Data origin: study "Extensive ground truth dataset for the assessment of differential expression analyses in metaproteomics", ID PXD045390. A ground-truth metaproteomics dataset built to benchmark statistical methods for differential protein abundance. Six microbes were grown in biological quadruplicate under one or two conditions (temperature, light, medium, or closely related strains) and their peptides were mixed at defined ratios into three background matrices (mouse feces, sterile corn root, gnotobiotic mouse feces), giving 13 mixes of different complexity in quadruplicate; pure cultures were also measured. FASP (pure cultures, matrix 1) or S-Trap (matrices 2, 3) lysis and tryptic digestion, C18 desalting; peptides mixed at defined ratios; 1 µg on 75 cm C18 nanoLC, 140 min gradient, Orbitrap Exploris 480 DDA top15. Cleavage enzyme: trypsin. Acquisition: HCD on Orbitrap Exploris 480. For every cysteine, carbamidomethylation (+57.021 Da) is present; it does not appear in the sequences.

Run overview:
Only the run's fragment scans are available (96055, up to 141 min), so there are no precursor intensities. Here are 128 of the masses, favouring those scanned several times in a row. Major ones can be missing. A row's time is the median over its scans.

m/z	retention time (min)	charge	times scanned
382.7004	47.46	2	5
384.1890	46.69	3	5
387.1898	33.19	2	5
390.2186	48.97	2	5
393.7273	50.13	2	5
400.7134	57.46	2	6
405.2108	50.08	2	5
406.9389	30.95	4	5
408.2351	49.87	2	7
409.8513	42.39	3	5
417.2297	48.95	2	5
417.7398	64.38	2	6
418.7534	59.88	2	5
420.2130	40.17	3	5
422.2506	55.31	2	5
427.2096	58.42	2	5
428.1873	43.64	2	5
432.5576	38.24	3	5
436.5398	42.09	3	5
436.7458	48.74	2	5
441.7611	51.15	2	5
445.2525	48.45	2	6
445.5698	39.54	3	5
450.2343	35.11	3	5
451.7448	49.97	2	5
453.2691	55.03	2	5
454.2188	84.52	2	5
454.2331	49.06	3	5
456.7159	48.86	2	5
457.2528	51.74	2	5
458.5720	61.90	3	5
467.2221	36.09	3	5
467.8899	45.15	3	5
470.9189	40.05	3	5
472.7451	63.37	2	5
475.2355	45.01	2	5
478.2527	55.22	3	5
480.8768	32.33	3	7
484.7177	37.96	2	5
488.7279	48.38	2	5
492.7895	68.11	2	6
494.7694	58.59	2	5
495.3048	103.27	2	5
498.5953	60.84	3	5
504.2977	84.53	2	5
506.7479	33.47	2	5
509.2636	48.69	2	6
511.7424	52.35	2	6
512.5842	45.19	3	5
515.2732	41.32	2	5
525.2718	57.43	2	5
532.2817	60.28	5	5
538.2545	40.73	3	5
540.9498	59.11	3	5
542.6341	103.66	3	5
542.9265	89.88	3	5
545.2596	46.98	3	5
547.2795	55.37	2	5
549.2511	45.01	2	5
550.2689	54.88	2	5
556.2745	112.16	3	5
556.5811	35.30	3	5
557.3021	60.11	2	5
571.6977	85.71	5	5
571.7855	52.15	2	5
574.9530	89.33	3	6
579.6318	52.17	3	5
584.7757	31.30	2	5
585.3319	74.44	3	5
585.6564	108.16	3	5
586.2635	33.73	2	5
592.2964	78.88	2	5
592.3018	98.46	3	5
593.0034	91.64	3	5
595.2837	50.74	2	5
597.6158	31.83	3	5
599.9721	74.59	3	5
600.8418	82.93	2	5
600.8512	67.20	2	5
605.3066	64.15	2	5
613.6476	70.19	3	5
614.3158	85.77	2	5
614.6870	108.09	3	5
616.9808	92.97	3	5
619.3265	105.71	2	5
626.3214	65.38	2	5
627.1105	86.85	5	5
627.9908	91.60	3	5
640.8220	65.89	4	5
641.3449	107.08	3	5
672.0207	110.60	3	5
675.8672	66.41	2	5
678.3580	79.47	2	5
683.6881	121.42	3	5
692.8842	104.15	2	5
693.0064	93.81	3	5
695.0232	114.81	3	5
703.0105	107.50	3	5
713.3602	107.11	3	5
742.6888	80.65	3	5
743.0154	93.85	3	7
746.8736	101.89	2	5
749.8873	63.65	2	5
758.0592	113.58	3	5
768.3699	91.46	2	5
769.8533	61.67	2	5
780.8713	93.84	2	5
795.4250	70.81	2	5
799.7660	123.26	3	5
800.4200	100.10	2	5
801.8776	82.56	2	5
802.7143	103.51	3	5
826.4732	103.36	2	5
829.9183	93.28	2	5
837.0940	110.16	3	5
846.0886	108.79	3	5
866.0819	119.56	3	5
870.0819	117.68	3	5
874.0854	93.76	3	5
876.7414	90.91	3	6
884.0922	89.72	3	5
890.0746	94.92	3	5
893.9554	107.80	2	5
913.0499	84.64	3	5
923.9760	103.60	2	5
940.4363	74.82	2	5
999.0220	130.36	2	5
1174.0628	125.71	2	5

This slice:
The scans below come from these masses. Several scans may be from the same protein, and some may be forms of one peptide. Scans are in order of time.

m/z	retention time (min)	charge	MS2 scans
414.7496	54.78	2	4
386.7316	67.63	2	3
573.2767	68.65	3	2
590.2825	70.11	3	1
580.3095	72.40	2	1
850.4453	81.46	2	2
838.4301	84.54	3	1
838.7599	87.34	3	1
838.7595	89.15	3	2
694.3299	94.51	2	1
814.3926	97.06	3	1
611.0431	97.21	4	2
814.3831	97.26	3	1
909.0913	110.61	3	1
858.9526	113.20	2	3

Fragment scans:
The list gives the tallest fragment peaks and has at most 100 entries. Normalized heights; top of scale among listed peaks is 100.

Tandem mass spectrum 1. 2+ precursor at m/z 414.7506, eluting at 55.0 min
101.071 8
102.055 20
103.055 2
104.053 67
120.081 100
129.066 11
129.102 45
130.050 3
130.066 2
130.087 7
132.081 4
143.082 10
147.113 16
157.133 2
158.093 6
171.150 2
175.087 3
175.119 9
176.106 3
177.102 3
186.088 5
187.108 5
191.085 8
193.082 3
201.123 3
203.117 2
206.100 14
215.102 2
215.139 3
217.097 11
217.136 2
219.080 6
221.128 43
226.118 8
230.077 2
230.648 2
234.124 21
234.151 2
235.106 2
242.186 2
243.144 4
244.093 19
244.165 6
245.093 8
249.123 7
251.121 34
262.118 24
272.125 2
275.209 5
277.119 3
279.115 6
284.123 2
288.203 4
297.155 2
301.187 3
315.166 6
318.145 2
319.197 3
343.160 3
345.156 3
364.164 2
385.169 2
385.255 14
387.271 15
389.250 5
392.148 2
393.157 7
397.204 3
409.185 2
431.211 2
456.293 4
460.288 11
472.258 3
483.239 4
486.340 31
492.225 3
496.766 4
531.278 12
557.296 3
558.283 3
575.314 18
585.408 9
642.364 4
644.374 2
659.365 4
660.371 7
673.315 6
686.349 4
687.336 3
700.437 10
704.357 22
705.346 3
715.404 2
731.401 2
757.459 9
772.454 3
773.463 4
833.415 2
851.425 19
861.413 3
Identified fragments:
486.340  y4+
244.093  b3+
387.271  y3+
129.066  b2+
700.437  y6+
585.408  y5+
175.119  y1+
757.459  y7+
101.071  a2+
315.166  a4+
158.093  y1-NH3+
288.203  y2+
343.160  b4+
Sequence: AGDVVVIR
Confidence: 99%
Source protein: Dihydroxy-acid dehydratase (ilvD, Q1MIB2, Rhizobium johnstonii)
Another precursor seems to contribute: MFNFEDANKK (3+), giving y1+ 147.113, y2+ 275.209, b2+ 279.115, y3+ 389.250, b3+ 393.157, y4+ 460.288, y5+ 575.314, y6+ 704.357, y7+ 851.425

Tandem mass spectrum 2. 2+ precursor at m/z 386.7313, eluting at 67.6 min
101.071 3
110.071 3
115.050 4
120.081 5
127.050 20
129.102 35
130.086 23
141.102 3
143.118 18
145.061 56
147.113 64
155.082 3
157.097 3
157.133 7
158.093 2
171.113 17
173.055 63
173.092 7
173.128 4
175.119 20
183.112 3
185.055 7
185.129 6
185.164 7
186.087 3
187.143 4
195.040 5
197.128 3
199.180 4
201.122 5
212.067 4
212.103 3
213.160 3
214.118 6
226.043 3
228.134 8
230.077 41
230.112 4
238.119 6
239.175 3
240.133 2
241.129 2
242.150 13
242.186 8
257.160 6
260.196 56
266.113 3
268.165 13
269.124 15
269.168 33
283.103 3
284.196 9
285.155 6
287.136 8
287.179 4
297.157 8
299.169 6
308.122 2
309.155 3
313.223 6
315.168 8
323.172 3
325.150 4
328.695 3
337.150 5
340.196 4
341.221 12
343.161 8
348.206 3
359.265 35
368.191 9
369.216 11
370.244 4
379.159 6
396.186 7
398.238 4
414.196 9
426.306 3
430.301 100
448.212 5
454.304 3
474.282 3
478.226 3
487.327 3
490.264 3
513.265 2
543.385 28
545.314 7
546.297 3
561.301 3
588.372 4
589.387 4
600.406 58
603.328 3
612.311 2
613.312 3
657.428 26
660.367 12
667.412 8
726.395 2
Identified fragments:
430.301  y4+
147.113  y1+
173.055  b2+
600.406  y6+
260.196  y2+
145.061  a2+
230.077  b3+
129.102  y1-H2O+
359.265  y3+
543.385  y5+
657.428  y7+
130.086  y1-NH3+
143.118  int GL-CO
171.113  int GL
242.150  int GLA
284.196  int LAV
414.196  b5+
242.186  y2-H2O+
228.134  int GGL
315.168  a4+
343.161  b4+
157.133  int LA-CO
185.164  int VL-CO
396.186  b5-H2O+
185.129  int LA
299.169  int GGLA
325.150  b4-H2O+
212.067  b3-H2O+
115.050  int GG
213.160  int VL
513.265  b6+
Sequence: DGGLAVLK
Confidence: 99%
Source protein: Dihydroxy-acid dehydratase (ilvD, Q1MIB2, Rhizobium johnstonii)

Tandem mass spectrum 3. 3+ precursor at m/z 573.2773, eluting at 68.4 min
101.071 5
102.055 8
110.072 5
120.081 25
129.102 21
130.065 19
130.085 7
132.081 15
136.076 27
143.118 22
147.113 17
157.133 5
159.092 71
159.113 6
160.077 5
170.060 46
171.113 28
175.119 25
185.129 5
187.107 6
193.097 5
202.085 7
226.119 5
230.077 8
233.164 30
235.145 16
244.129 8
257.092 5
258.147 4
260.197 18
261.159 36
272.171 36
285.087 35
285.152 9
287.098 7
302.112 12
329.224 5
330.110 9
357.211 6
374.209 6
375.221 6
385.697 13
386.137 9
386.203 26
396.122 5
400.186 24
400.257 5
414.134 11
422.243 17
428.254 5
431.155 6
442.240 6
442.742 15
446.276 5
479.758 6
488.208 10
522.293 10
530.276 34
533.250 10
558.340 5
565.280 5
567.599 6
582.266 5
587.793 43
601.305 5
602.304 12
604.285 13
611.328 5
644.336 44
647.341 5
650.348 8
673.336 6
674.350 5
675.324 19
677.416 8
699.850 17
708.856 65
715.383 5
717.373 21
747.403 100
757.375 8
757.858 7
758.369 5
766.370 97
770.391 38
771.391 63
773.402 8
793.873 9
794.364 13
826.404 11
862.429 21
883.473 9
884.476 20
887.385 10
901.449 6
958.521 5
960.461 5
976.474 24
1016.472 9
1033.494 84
Identified fragments:
766.370  y13++
159.092  Imm-W
708.856  y12++
644.336  y11++
587.793  y10++
530.276  y9++
175.119  y1+
422.243  y7++
699.850  y12-H2O++
302.112  b2+
488.208  int DTDR
102.055  Imm-E
757.858  y13-NH3++
431.155  b3+
479.758  y8++
567.599  parent-NH3+++
558.340  y5+
Sequence: WDELDTDRENGVIR
Confidence: 99%
Source protein: Dihydroxy-acid dehydratase (ilvD, Q1MIB2, Rhizobium johnstonii)
Another precursor seems to contribute: IGNDPQFDLK (2+), giving y1+ 147.113, b2+ 171.113, y2+ 260.197, y3+ 375.221, y4+ 522.293, y5+ 650.348, y6+ 747.403, y7+ 862.429, b8+ 887.385, y8+ 976.474, y9+ 1033.494

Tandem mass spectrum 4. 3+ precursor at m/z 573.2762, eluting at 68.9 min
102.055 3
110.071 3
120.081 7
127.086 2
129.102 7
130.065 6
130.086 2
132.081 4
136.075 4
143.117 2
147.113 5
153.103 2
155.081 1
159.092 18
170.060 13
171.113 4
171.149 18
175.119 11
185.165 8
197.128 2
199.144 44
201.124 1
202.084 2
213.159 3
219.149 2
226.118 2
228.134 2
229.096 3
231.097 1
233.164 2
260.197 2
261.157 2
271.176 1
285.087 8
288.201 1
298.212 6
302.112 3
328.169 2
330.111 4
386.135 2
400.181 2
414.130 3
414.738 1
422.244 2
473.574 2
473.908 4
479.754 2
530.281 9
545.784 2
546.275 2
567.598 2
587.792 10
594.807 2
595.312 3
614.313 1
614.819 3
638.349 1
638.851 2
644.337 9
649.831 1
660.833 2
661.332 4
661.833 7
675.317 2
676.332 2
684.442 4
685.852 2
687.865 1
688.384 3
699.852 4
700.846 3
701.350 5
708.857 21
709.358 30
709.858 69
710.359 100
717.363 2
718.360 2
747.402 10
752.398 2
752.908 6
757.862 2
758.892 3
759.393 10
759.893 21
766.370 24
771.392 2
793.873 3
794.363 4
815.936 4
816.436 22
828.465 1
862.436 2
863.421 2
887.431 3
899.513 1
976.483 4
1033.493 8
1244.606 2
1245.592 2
The same precursor as scan 3 and at about the same time. The peaks in common include scan 3's y1+, y7++, y8++, y9++, y10++, y11++, y12++ and y13++.
Identified fragments:
709.358  y12++ iso1
766.370  y13++
708.857  y12++
159.092  Imm-W
175.119  y1+
587.792  y10++
644.337  y11++
530.281  y9++
699.852  y12-H2O++
102.055  Imm-E
302.112  b2+
422.244  y7++
757.862  y13-NH3++
567.598  parent-NH3+++
479.754  y8++
288.201  y2+
271.176  y2-NH3+
Sequence: WDELDTDRENGVIR
Confidence: 99%
Source protein: Dihydroxy-acid dehydratase (ilvD, Q1MIB2, Rhizobium johnstonii)

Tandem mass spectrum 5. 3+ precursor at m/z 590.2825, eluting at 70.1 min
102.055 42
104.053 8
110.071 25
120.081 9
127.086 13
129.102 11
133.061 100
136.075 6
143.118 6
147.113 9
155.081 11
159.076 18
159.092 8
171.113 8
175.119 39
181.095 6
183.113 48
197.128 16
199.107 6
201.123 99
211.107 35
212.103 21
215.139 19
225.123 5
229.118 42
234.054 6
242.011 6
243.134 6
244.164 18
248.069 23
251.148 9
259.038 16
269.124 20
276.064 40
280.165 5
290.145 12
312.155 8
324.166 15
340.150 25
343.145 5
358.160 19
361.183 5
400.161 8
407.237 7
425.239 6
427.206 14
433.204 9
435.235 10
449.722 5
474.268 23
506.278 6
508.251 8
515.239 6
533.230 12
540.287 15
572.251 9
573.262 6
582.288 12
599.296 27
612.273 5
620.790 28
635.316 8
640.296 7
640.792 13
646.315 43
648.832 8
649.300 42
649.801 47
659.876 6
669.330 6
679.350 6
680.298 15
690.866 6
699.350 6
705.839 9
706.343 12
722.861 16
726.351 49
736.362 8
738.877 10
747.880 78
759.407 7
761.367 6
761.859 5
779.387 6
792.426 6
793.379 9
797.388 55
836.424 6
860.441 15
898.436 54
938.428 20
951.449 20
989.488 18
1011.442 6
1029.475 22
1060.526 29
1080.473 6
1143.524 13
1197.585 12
Identified fragments:
747.880  y14++
646.315  y6+
102.055  Imm-E
175.119  y1+
1060.526  y10+
599.296  y11++
110.071  Imm-H
474.268  y4+
989.488  y9+
860.441  y8+
1197.585  y11+
290.145  y2+
435.235  int PTVH
738.877  y14-H2O++
572.251  b5+
648.832  y12++
635.316  int PTVHAE
699.350  y13++
Sequence: NCPTVHAETLGDAIDR
Confidence: 99%
Source protein: a variant or close relative of Dihydroxy-acid dehydratase (ilvD, Q1MIB2, Rhizobium johnstonii)
Another precursor seems to contribute: EVEIGPNMTAGELHDR (3+), giving b2+ 229.118, b3+ 358.160, y3+ 427.206, y4+ 540.287, y5+ 669.330, y6+ 726.351, y7+ 797.388, y8+ 898.436, y9+ 1029.475, y10+ 1143.524

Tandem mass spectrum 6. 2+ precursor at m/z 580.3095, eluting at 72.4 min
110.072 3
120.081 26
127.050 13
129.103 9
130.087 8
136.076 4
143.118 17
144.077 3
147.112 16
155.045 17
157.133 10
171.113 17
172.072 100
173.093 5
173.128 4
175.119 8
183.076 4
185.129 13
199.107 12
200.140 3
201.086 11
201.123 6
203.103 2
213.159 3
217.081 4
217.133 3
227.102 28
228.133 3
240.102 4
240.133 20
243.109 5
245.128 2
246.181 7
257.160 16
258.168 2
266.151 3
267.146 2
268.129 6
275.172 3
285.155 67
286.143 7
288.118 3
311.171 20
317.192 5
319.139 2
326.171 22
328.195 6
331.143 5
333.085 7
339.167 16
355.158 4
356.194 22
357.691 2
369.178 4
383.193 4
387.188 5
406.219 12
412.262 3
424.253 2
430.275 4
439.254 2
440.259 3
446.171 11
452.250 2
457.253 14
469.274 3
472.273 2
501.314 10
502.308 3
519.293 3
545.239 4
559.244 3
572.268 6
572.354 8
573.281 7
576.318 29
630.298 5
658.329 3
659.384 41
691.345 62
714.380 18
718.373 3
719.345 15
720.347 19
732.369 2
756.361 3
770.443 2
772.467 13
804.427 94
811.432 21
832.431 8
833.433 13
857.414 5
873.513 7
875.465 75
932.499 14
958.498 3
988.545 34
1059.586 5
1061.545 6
Identified fragments:
172.072  b2+
804.427  y7+
875.465  y8+
285.155  b3+
691.345  y6+
988.545  y9+
576.318  y5+
356.194  b4+
155.045  b2-NH3+
339.167  b4-NH3+
147.112  y1+
257.160  a3+
185.129  int LA
446.171  int IDGC
157.133  int LA-CO
129.103  y1-H2O+
130.087  y1-NH3+
246.181  y2+
333.085  int DGC
328.195  a4+
268.129  b3-NH3+
331.143  int GCI
144.077  a2+
228.133  int NL
213.159  int IV
200.140  int NL-CO
469.274  b5+
519.293  y4+
452.250  b5-NH3+
267.146  b3-H2O+
Sequence: GNLAIDGCIVK
Confidence: 99%
Source protein: Dihydroxy-acid dehydratase (ilvD, Q1MIB2, Rhizobium johnstonii)
Another precursor seems to contribute: VADTLSAAIAAR (2+), giving b2+ 171.113, y1+ 175.119, y3+ 317.192, b4+ 387.188, y4+ 430.275, y5+ 501.314, y6+ 572.354, y7+ 659.384, y8+ 772.467, y9+ 873.513

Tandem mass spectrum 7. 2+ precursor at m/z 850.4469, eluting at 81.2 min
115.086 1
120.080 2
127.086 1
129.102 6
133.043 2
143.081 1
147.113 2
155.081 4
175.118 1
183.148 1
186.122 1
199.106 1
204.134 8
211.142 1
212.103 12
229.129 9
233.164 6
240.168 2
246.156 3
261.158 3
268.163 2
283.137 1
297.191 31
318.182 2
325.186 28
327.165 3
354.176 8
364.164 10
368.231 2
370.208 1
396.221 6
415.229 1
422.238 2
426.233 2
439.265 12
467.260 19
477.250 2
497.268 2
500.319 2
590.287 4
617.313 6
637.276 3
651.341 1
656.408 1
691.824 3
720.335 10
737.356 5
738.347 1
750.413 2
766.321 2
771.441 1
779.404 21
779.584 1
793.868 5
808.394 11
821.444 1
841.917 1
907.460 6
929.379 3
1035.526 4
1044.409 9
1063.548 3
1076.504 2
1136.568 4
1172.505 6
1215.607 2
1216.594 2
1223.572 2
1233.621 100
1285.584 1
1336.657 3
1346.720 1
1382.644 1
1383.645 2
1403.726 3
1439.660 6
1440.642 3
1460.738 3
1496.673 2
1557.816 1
Identified fragments:
1233.621  y11+
325.186  int PGGI
779.404  y15++
467.260  b6+
439.265  a6+
212.103  int PGG
808.394  y7+
720.335  y6-NH3+
229.129  y2-NH3+
354.176  b5+
907.460  y8+
617.313  y11++
737.356  y6+
155.081  int PG
1136.568  y10+
590.287  y5+
1035.526  y9+
1460.738  y14+
1403.726  y13+
246.156  y2+
327.165  int PTQ
1216.594  y11-NH3+
422.238  int PGGIP
120.080  Imm-F
497.268  int PTQVA
268.163  int GIP
426.233  int PTQV
1215.607  y11-H2O+
183.148  int IP-CO
175.118  y1+
283.137  int APGG
127.086  int PG-CO
115.086  a2+
143.081  b2+
211.142  int IP
199.106  int PT
Sequence: AAPGGIPTQVAFSQEAR
Confidence: 90%
Source protein: Dihydroxy-acid dehydratase (ilvD, Q1MIB2, Rhizobium johnstonii)
Another precursor seems to contribute: IFGPIKDYECLCGK (2+), giving y1+ 147.113, y2+ 204.134, b2+ 261.158, b3+ 318.182, y3+ 364.164, y4+ 477.250, y5+ 637.276, b6+ 656.408, y6+ 766.321, b7+ 771.441, y7+ 929.379, y8+ 1044.409, b9+ 1063.548, y9+ 1172.505, b10+ 1223.572, y10+ 1285.584, b11+ 1336.657, y11+ 1382.644, y12+ 1439.660

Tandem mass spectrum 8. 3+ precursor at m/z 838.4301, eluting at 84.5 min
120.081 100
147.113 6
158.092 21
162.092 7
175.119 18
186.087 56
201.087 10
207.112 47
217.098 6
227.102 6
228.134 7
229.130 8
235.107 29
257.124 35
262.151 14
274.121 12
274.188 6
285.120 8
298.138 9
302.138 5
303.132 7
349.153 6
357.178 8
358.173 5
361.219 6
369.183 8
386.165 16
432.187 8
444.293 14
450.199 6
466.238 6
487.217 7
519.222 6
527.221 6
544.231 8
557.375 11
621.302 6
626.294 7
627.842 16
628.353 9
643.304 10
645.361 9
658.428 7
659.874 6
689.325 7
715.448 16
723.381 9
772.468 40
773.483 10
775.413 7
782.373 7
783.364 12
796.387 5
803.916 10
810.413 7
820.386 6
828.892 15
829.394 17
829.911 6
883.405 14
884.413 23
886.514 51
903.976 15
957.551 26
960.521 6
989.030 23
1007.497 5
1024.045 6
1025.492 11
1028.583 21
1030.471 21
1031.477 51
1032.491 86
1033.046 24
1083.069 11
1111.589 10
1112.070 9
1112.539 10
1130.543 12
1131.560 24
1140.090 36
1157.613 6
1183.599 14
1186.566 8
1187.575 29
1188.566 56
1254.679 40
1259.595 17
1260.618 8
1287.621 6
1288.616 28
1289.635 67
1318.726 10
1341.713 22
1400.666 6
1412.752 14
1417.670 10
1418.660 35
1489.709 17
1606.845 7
Identified fragments:
120.081  Imm-F
886.514  y9+
207.112  a2+
772.468  y8+
1254.679  y13+
1140.090  y25++
235.107  b2+
957.551  y10+
1131.560  y25-NH3++
989.030  y21++
1341.713  y14+
1028.583  y11+
158.092  y1-NH3+
175.119  y1+
1259.595  b14+
715.448  y7+
627.842  y13++
903.976  y19++
1412.752  y15+
444.293  y4+
1183.599  y26++
274.121  b3-H2O+
557.375  y5+
1083.069  y23++
803.916  y17++
201.087  int EA
1111.589  y24++
298.138  int PEA
432.187  b5-H2O+
775.413  y16++
689.325  b8-H2O+
1606.845  y17+
303.132  int SGGT
658.428  y6+
274.188  y2+
1024.045  y22-NH3++
349.153  b4+
450.199  b5+
1157.613  y12+
621.302  b14-H2O++
227.102  int PE
519.222  b6-H2O+
960.521  y20++
217.098  b2-H2O+
Sequence: FSGGTSGLSIGHASPEAANGGTIGLVR
Confidence: 99%
Source protein: Dihydroxy-acid dehydratase (ilvD, Q1MIB2, Rhizobium johnstonii)
Another precursor seems to contribute: NAAETGVFTCNFVSR (2+), giving b2+ 186.087, b3+ 257.124, y2+ 262.151, y3+ 361.219, b4+ 386.165, b5+ 487.217, b7+ 643.304, y7+ 883.405, y8+ 1030.471, y10+ 1186.566, y11+ 1287.621

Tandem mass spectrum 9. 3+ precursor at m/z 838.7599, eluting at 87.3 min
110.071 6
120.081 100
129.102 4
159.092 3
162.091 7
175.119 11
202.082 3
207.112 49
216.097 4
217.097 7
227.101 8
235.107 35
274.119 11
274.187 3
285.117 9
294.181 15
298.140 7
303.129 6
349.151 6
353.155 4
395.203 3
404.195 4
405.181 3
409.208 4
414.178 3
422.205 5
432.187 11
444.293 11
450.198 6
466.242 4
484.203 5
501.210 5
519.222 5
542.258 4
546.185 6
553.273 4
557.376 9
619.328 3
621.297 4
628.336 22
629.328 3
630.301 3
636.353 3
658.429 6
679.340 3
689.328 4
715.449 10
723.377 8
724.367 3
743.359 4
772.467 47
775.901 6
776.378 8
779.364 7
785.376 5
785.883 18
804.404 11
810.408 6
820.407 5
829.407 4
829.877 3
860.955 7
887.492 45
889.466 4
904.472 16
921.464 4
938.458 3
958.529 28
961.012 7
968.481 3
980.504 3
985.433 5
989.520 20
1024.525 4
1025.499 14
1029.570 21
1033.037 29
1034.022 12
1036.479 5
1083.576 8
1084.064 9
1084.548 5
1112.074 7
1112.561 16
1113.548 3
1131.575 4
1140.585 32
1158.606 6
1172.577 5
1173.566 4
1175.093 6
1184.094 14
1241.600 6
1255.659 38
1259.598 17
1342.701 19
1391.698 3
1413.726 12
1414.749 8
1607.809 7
Against scan 8, this peptide measures about 0.99 Da heavier. Recurring here: that scan's b14+, y1+, y2+, y4+, y5+, y6+, y7+ and y8+. Shifted by that mass: that scan's y9+ to 887.492, y10+ to 958.529, y11+ to 1029.570, y12+ to 1158.606, y13+ to 1255.659.
Identified fragments:
120.081  Imm-F
207.112  a2+
772.467  y8+
887.492  y9+
1255.659  y13+
235.107  b2+
1140.585  y25++
1033.037  y22++
958.529  y10+
628.336  y13++
1029.570  y11+
989.520  y21++
1342.701  y14+
1259.598  b14+
904.472  y19++
1184.094  y26++
1413.726  y15+
274.119  b3-H2O+
444.293  y4+
804.404  y17++
432.187  b5-H2O+
175.119  y1+
715.449  y7+
557.376  y5+
1083.576  y23++
227.101  int PE
1112.074  y24++
298.140  int PEA
1607.809  y17+
860.955  y18++
217.097  b2-H2O+
961.012  y20++
110.071  Imm-H
1241.600  b14-H2O+
349.151  b4+
303.129  int SGGT
450.198  b5+
1175.093  y26-H2O++
1158.606  y12+
775.901  y16++
658.429  y6+
422.205  a5+
1172.577  b13+
519.222  b6-H2O+
484.203  int PEAAN[+0.9840]
542.258  b12-H2O++
743.359  b16++
689.328  b8-H2O+
353.155  int GHAS
1131.575  y25-H2O++
216.097  int GGT
1024.525  y22-NH3++
621.297  b14-H2O++
980.504  y21-H2O++
395.203  int SIGH
630.301  b14++
619.328  y13-H2O++
274.187  y2+
202.082  int SGG
Sequence: FSGGTSGLSIGHASPEAAN[+0.9840]GGTIGLVR
Confidence: 99%
Source protein: Dihydroxy-acid dehydratase (ilvD, Q1MIB2, Rhizobium johnstonii)

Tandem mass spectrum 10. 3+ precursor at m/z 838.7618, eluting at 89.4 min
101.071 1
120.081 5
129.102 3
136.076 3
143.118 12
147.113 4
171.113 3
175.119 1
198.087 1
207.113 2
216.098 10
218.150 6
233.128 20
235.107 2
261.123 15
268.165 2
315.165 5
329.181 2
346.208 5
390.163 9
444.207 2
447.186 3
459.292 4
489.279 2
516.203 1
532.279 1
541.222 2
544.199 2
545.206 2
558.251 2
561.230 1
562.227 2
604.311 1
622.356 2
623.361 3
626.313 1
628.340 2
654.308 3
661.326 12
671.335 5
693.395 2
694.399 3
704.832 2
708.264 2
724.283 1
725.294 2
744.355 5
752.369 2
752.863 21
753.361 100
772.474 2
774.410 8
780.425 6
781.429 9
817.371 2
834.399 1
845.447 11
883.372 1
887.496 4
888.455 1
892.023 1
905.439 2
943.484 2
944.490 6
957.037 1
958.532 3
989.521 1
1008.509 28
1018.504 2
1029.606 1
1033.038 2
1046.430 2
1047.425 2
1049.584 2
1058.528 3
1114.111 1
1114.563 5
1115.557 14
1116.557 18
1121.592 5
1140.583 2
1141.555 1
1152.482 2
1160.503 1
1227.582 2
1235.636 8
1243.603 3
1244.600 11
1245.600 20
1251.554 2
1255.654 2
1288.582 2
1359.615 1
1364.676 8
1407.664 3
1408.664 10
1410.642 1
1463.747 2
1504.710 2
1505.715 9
The same precursor as scan 9, but 2 min later. Recurring here: scan 9's y8+, y9+, y10+, y13+, y13++, y21++, y22++ and y25++.
Identified fragments:
120.081  Imm-F
887.496  y9+
958.532  y10+
207.113  a2+
772.474  y8+
1140.583  y25++
1255.654  y13+
628.340  y13++
1033.038  y22++
235.107  b2+
989.521  y21++
175.119  y1+
Sequence: FSGGTSGLSIGHASPEAAN[+0.9840]GGTIGLVR
Confidence: 70%
Source protein: Dihydroxy-acid dehydratase (ilvD, Q1MIB2, Rhizobium johnstonii), if the peptide is right

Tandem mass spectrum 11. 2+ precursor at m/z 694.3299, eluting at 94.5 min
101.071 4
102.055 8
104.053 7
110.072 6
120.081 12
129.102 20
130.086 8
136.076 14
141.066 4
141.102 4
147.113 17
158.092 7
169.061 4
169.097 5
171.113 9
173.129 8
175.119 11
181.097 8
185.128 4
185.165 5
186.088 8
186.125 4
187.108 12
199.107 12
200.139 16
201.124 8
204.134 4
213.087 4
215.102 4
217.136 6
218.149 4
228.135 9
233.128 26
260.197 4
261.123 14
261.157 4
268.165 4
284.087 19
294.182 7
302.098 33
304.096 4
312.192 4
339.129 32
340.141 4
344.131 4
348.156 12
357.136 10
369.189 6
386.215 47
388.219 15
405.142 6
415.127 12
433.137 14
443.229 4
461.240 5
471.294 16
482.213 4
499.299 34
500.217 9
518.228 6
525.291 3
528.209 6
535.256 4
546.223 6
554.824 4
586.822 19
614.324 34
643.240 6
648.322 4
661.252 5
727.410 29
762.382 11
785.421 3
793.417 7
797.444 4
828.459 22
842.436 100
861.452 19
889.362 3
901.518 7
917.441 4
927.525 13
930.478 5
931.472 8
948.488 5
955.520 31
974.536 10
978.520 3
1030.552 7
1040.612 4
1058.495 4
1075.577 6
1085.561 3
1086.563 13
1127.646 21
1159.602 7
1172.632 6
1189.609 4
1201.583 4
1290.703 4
Identified fragments:
842.436  y7+
386.215  y3+
499.299  y4+
614.324  y5+
302.098  b3+
955.520  y8+
727.410  y6+
284.087  b3-H2O+
433.137  b4+
1086.563  y9+
415.127  b4-H2O+
175.119  y1+
102.055  a1+
158.092  y1-NH3+
104.053  Imm-M
528.209  b5-H2O+
405.142  a4+
369.189  y3-NH3+
518.228  a5+
643.240  b6-H2O+
546.223  b5+
661.252  b6+
169.061  b2-H2O+
1201.583  y10+
304.096  int GDM
889.362  b8+
Sequence: EGDMIDIDIPNR
Confidence: 99%
Source protein: Dihydroxy-acid dehydratase (ilvD, Q1MIB2, Rhizobium johnstonii)
Another precursor seems to contribute: DVPTIVNLM[+15.9949]PSGK (2+), giving y1+ 147.113, y2+ 204.134, b2+ 215.102, y4+ 388.219, y5+ 535.256, y7+ 762.382, y8+ 861.452, y9+ 974.536, y10+ 1075.577, y11+ 1172.632

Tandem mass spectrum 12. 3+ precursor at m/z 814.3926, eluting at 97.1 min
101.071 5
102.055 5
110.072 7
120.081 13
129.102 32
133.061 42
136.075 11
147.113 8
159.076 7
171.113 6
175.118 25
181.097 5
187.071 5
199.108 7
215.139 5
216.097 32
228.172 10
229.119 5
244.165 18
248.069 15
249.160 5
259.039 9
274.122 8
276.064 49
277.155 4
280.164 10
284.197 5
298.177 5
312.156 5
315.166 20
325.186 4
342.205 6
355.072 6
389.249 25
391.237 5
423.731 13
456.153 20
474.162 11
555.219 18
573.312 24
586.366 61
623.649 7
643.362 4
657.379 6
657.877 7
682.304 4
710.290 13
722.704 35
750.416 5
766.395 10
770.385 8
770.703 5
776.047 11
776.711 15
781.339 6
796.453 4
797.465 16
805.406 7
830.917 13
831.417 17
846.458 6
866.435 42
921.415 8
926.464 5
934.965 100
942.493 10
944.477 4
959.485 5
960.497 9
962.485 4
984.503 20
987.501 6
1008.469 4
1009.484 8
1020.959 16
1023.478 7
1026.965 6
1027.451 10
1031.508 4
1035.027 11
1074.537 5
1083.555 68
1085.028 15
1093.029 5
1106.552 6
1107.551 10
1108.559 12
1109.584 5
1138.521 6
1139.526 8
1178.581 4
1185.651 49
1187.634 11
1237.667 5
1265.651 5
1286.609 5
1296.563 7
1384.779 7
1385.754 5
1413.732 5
Identified fragments:
934.965  y16++
1083.555  y19++
276.064  b2+
866.435  y15++
722.704  y19+++
389.249  y3+
175.118  y1+
573.312  y9++
456.153  b4-H2O+
984.503  y17++
555.219  b5-H2O+
831.417  y14++ iso1
248.069  a2+
423.731  y6++
830.917  y14++
710.290  b6+
776.047  y20+++
1035.027  y18++
474.162  b4+
766.395  y13++
280.164  int PTV-H2O
199.108  int PT
110.072  Imm-H
159.076  int DA-CO
1296.563  b12+
781.339  b7+
846.458  y6+
1026.965  b18++
171.113  int LG
298.177  int PTV
229.119  int ID
926.464  y16-NH3++
102.055  Imm-E
181.097  int PT-H2O
1413.732  y12-NH3+
1074.537  y19-H2O++
215.139  int TL
187.071  int DA
Sequence: DCPTVHAETLGDAIDRWDITR
Confidence: 99%
Source protein: Dihydroxy-acid dehydratase (ilvD, Q1MIB2, Rhizobium johnstonii)

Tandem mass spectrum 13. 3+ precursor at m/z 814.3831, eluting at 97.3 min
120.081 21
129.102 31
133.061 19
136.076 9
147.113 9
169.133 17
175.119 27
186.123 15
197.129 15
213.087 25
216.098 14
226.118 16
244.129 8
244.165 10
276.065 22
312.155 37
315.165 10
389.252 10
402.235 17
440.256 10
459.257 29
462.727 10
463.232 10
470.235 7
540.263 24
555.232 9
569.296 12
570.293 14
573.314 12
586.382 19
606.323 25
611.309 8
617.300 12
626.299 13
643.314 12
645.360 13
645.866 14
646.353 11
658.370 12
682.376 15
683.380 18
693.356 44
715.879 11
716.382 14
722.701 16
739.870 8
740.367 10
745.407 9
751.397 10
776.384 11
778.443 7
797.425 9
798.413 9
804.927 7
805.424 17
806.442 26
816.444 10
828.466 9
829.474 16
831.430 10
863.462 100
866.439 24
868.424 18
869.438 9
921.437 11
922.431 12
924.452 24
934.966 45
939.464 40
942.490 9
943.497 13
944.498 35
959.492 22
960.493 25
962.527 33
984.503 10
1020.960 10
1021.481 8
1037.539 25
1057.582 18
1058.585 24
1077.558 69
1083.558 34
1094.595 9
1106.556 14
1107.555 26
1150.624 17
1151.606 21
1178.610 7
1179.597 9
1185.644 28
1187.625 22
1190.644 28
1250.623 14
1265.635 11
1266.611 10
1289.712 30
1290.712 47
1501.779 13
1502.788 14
Same precursor as scan 12 and at about the same time. Recurring here: scan 12's y1+, y3+, y9++, y15++, y16++, y17++, y19++ and y19+++.
Identified fragments:
934.966  y16++
1083.558  y19++
175.119  y1+
866.439  y15++
276.065  b2+
722.701  y19+++
186.123  y3-H2O++
716.382  y12++ iso1
573.314  y9++
715.879  y12++
984.503  y17++
389.252  y3+
555.232  b5-H2O+
244.129  y4-NH3++
Sequence: DCPTVHAETLGDAIDRWDITR
Confidence: 90%
Source protein: Dihydroxy-acid dehydratase (ilvD, Q1MIB2, Rhizobium johnstonii)
Another precursor seems to contribute: ANKGNTGPQAPDVIDVGLSFGPSAK (3+), giving y1+ 147.113, y4+ 402.235, y5+ 459.257, y6+ 606.323, b7+ 643.314, y7+ 693.356, b8+ 740.367, y8+ 806.442, y9+ 863.462, b9+ 868.424, b10+ 939.464, y10+ 962.527, y11+ 1077.558, y12+ 1190.644, b13+ 1250.623, y13+ 1289.712

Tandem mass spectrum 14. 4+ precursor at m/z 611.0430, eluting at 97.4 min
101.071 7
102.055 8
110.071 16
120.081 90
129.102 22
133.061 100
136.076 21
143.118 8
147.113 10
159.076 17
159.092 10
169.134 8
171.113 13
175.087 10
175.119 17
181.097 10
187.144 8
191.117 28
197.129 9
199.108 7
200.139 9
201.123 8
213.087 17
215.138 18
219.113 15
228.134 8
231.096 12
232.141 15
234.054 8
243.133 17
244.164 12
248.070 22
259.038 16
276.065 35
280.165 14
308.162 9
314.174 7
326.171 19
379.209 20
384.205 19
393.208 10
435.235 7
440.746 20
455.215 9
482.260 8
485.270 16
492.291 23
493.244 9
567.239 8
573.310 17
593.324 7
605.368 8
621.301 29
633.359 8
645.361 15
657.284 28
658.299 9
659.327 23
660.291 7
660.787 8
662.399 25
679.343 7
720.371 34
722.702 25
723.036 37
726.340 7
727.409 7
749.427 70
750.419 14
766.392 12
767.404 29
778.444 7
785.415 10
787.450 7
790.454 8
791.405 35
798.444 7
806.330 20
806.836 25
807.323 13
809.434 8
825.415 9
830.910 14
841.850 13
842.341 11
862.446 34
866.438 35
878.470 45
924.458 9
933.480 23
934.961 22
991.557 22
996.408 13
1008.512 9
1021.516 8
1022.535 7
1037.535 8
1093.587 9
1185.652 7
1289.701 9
The same neutral mass as scan 12, in a different charge state and at about the same time. The peaks in common include scan 12's b2+, y1+, y9++, y13++, y14++, y15++, y16++ and y19+++.
Identified fragments:
723.036  y19+++ iso1
276.065  b2+
866.438  y15++
722.702  y19+++
659.327  y11++
248.070  a2+
934.961  y16++
175.119  y1+
573.310  y9++
110.071  Imm-H
830.910  y14++
766.392  y13++
159.092  Imm-W
102.055  Imm-E
Sequence: DCPTVHAETLGDAIDRWDITR
Confidence: 90%
Source protein: Dihydroxy-acid dehydratase (ilvD, Q1MIB2, Rhizobium johnstonii)
Another precursor seems to contribute: QVSLAQASLAAAVQQM[+15.9949]AK (3+), giving y1+ 147.113, b2+ 228.134, y4+ 493.244, y5+ 621.301, y6+ 720.371, b8+ 785.415, y7+ 791.405, y8+ 862.446, y9+ 933.480

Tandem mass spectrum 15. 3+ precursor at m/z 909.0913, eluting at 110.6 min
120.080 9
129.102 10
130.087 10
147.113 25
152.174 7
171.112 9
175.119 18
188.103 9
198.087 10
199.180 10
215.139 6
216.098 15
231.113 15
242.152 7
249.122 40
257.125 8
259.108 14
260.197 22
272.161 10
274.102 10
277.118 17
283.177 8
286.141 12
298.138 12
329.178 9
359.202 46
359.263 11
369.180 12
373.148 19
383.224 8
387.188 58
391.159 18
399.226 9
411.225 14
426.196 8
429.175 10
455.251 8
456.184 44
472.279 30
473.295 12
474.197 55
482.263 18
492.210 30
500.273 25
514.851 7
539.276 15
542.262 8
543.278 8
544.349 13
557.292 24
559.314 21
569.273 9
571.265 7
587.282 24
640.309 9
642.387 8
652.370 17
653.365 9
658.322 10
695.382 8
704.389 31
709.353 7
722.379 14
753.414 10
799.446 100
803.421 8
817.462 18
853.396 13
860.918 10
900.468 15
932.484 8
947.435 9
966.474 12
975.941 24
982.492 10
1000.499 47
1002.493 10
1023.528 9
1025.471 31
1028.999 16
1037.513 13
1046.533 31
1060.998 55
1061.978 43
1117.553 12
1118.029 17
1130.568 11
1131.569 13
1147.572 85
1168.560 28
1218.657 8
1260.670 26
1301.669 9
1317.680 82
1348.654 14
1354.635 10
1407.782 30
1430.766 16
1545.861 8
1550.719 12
Identified fragments:
1060.998  y20++
474.197  b4-H2O+
359.202  y3+
249.122  a2+
1025.471  y19++
492.210  b4+
472.279  y4+
975.941  y18++
587.282  b5-H2O+
559.314  y5+
373.148  b3-H2O+
817.462  y7-H2O+
175.119  y1+
391.159  b3+
277.118  b2+
259.108  b2-H2O+
722.379  y6+
1550.719  y14+
1117.553  y21++
286.141  int AVD
658.322  b6-H2O+
860.918  y16++
120.080  Imm-F
1023.528  y9+
399.226  int IAVD
242.152  int GIA
Sequence: EFNTIAVDDGIAM[+15.9949]GHDGMLYSLPSR
Confidence: 80%
Other candidates: EFNTIAVDDGIAMGHDGM[+15.9949]LYSLPSR 20%
Source protein: Dihydroxy-acid dehydratase (ilvD, Q1MIB2, Rhizobium johnstonii)

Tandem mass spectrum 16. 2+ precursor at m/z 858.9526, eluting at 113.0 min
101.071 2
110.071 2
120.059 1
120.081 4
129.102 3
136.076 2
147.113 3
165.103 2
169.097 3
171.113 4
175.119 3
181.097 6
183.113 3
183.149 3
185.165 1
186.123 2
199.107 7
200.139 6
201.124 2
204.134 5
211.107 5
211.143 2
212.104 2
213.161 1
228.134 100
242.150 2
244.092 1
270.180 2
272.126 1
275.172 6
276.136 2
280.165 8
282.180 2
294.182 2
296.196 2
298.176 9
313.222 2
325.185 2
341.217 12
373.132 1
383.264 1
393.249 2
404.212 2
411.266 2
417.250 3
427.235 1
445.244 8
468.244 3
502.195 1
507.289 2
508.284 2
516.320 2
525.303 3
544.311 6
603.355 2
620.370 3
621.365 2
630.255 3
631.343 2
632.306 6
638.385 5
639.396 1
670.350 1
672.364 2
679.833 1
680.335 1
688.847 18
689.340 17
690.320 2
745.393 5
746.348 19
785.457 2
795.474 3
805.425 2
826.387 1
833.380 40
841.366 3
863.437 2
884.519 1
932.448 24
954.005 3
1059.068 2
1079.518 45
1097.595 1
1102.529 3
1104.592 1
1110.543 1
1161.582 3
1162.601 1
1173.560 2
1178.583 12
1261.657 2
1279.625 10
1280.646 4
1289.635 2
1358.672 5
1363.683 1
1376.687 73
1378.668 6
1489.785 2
Identified fragments:
228.134  b2+
1376.687  y14+
1079.518  y11+
833.380  y9+
932.448  y10+
746.348  y8+
688.847  y14++
341.217  b3+
1178.583  y12+
1279.625  y13+
298.176  int PTV
280.165  int PTV-H2O
445.244  int PTVF
199.107  int PT
275.172  y3+
632.306  y6+
200.139  a2+
544.311  int PTVFV
181.097  int PT-H2O
211.107  b2-NH3+
638.385  b6+
745.393  y15++
204.134  y2+
1358.672  y14-H2O+
171.113  int PT-CO
120.081  Imm-F
620.370  b6-H2O+
183.149  int IP-CO
183.113  int TV-H2O
129.102  y1-H2O+
147.113  y1+
313.222  a3+
621.365  b6-NH3+
211.143  int IP
325.185  int NIP
186.123  y2-H2O+
212.104  int GGP
201.124  int TV
631.343  int PTVFVS
785.457  b7+
404.212  y4+
680.335  y14-NH3++
884.519  b8+
679.833  y14-H2O++
Sequence: LNIPTVFVSGGPMEAGK
Confidence: 99%
Source protein: Dihydroxy-acid dehydratase (ilvD, Q1MIB2, Rhizobium johnstonii)

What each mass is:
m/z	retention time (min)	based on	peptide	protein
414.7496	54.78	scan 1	AGDVVVIR	ilvD
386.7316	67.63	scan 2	DGGLAVLK	ilvD
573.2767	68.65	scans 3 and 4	WDELDTDRENGVIR	ilvD
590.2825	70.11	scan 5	NCPTVHAETLGDAIDR	a variant or close relative of ilvD
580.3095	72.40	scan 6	GNLAIDGCIVK	ilvD
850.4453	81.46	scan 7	AAPGGIPTQVAFSQEAR	ilvD
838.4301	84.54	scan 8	FSGGTSGLSIGHASPEAANGGTIGLVR	ilvD
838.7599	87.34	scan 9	FSGGTSGLSIGHASPEAAN[+0.9840]GGTIGLVR	ilvD
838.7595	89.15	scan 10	FSGGTSGLSIGHASPEAAN[+0.9840]GGTIGLVR (uncertain)	ilvD, if the peptide is right
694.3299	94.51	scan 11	EGDMIDIDIPNR	ilvD
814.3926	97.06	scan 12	DCPTVHAETLGDAIDRWDITR	ilvD
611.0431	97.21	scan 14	DCPTVHAETLGDAIDRWDITR	ilvD
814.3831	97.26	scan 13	DCPTVHAETLGDAIDRWDITR	ilvD
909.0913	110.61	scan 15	EFNTIAVDDGIAM[+15.9949]GHDGMLYSLPSR (site uncertain)	ilvD
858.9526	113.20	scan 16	LNIPTVFVSGGPMEAGK	ilvD

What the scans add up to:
- Scans 1, 2, 3, 4, 5, 6, 7, 8, 9, 11, 12, 13, 14, 15 and 16: 11 peptides of Dihydroxy-acid dehydratase (ilvD, Q1MIB2, Rhizobium johnstonii) or of its close relatives. Scan 10 may belong here too.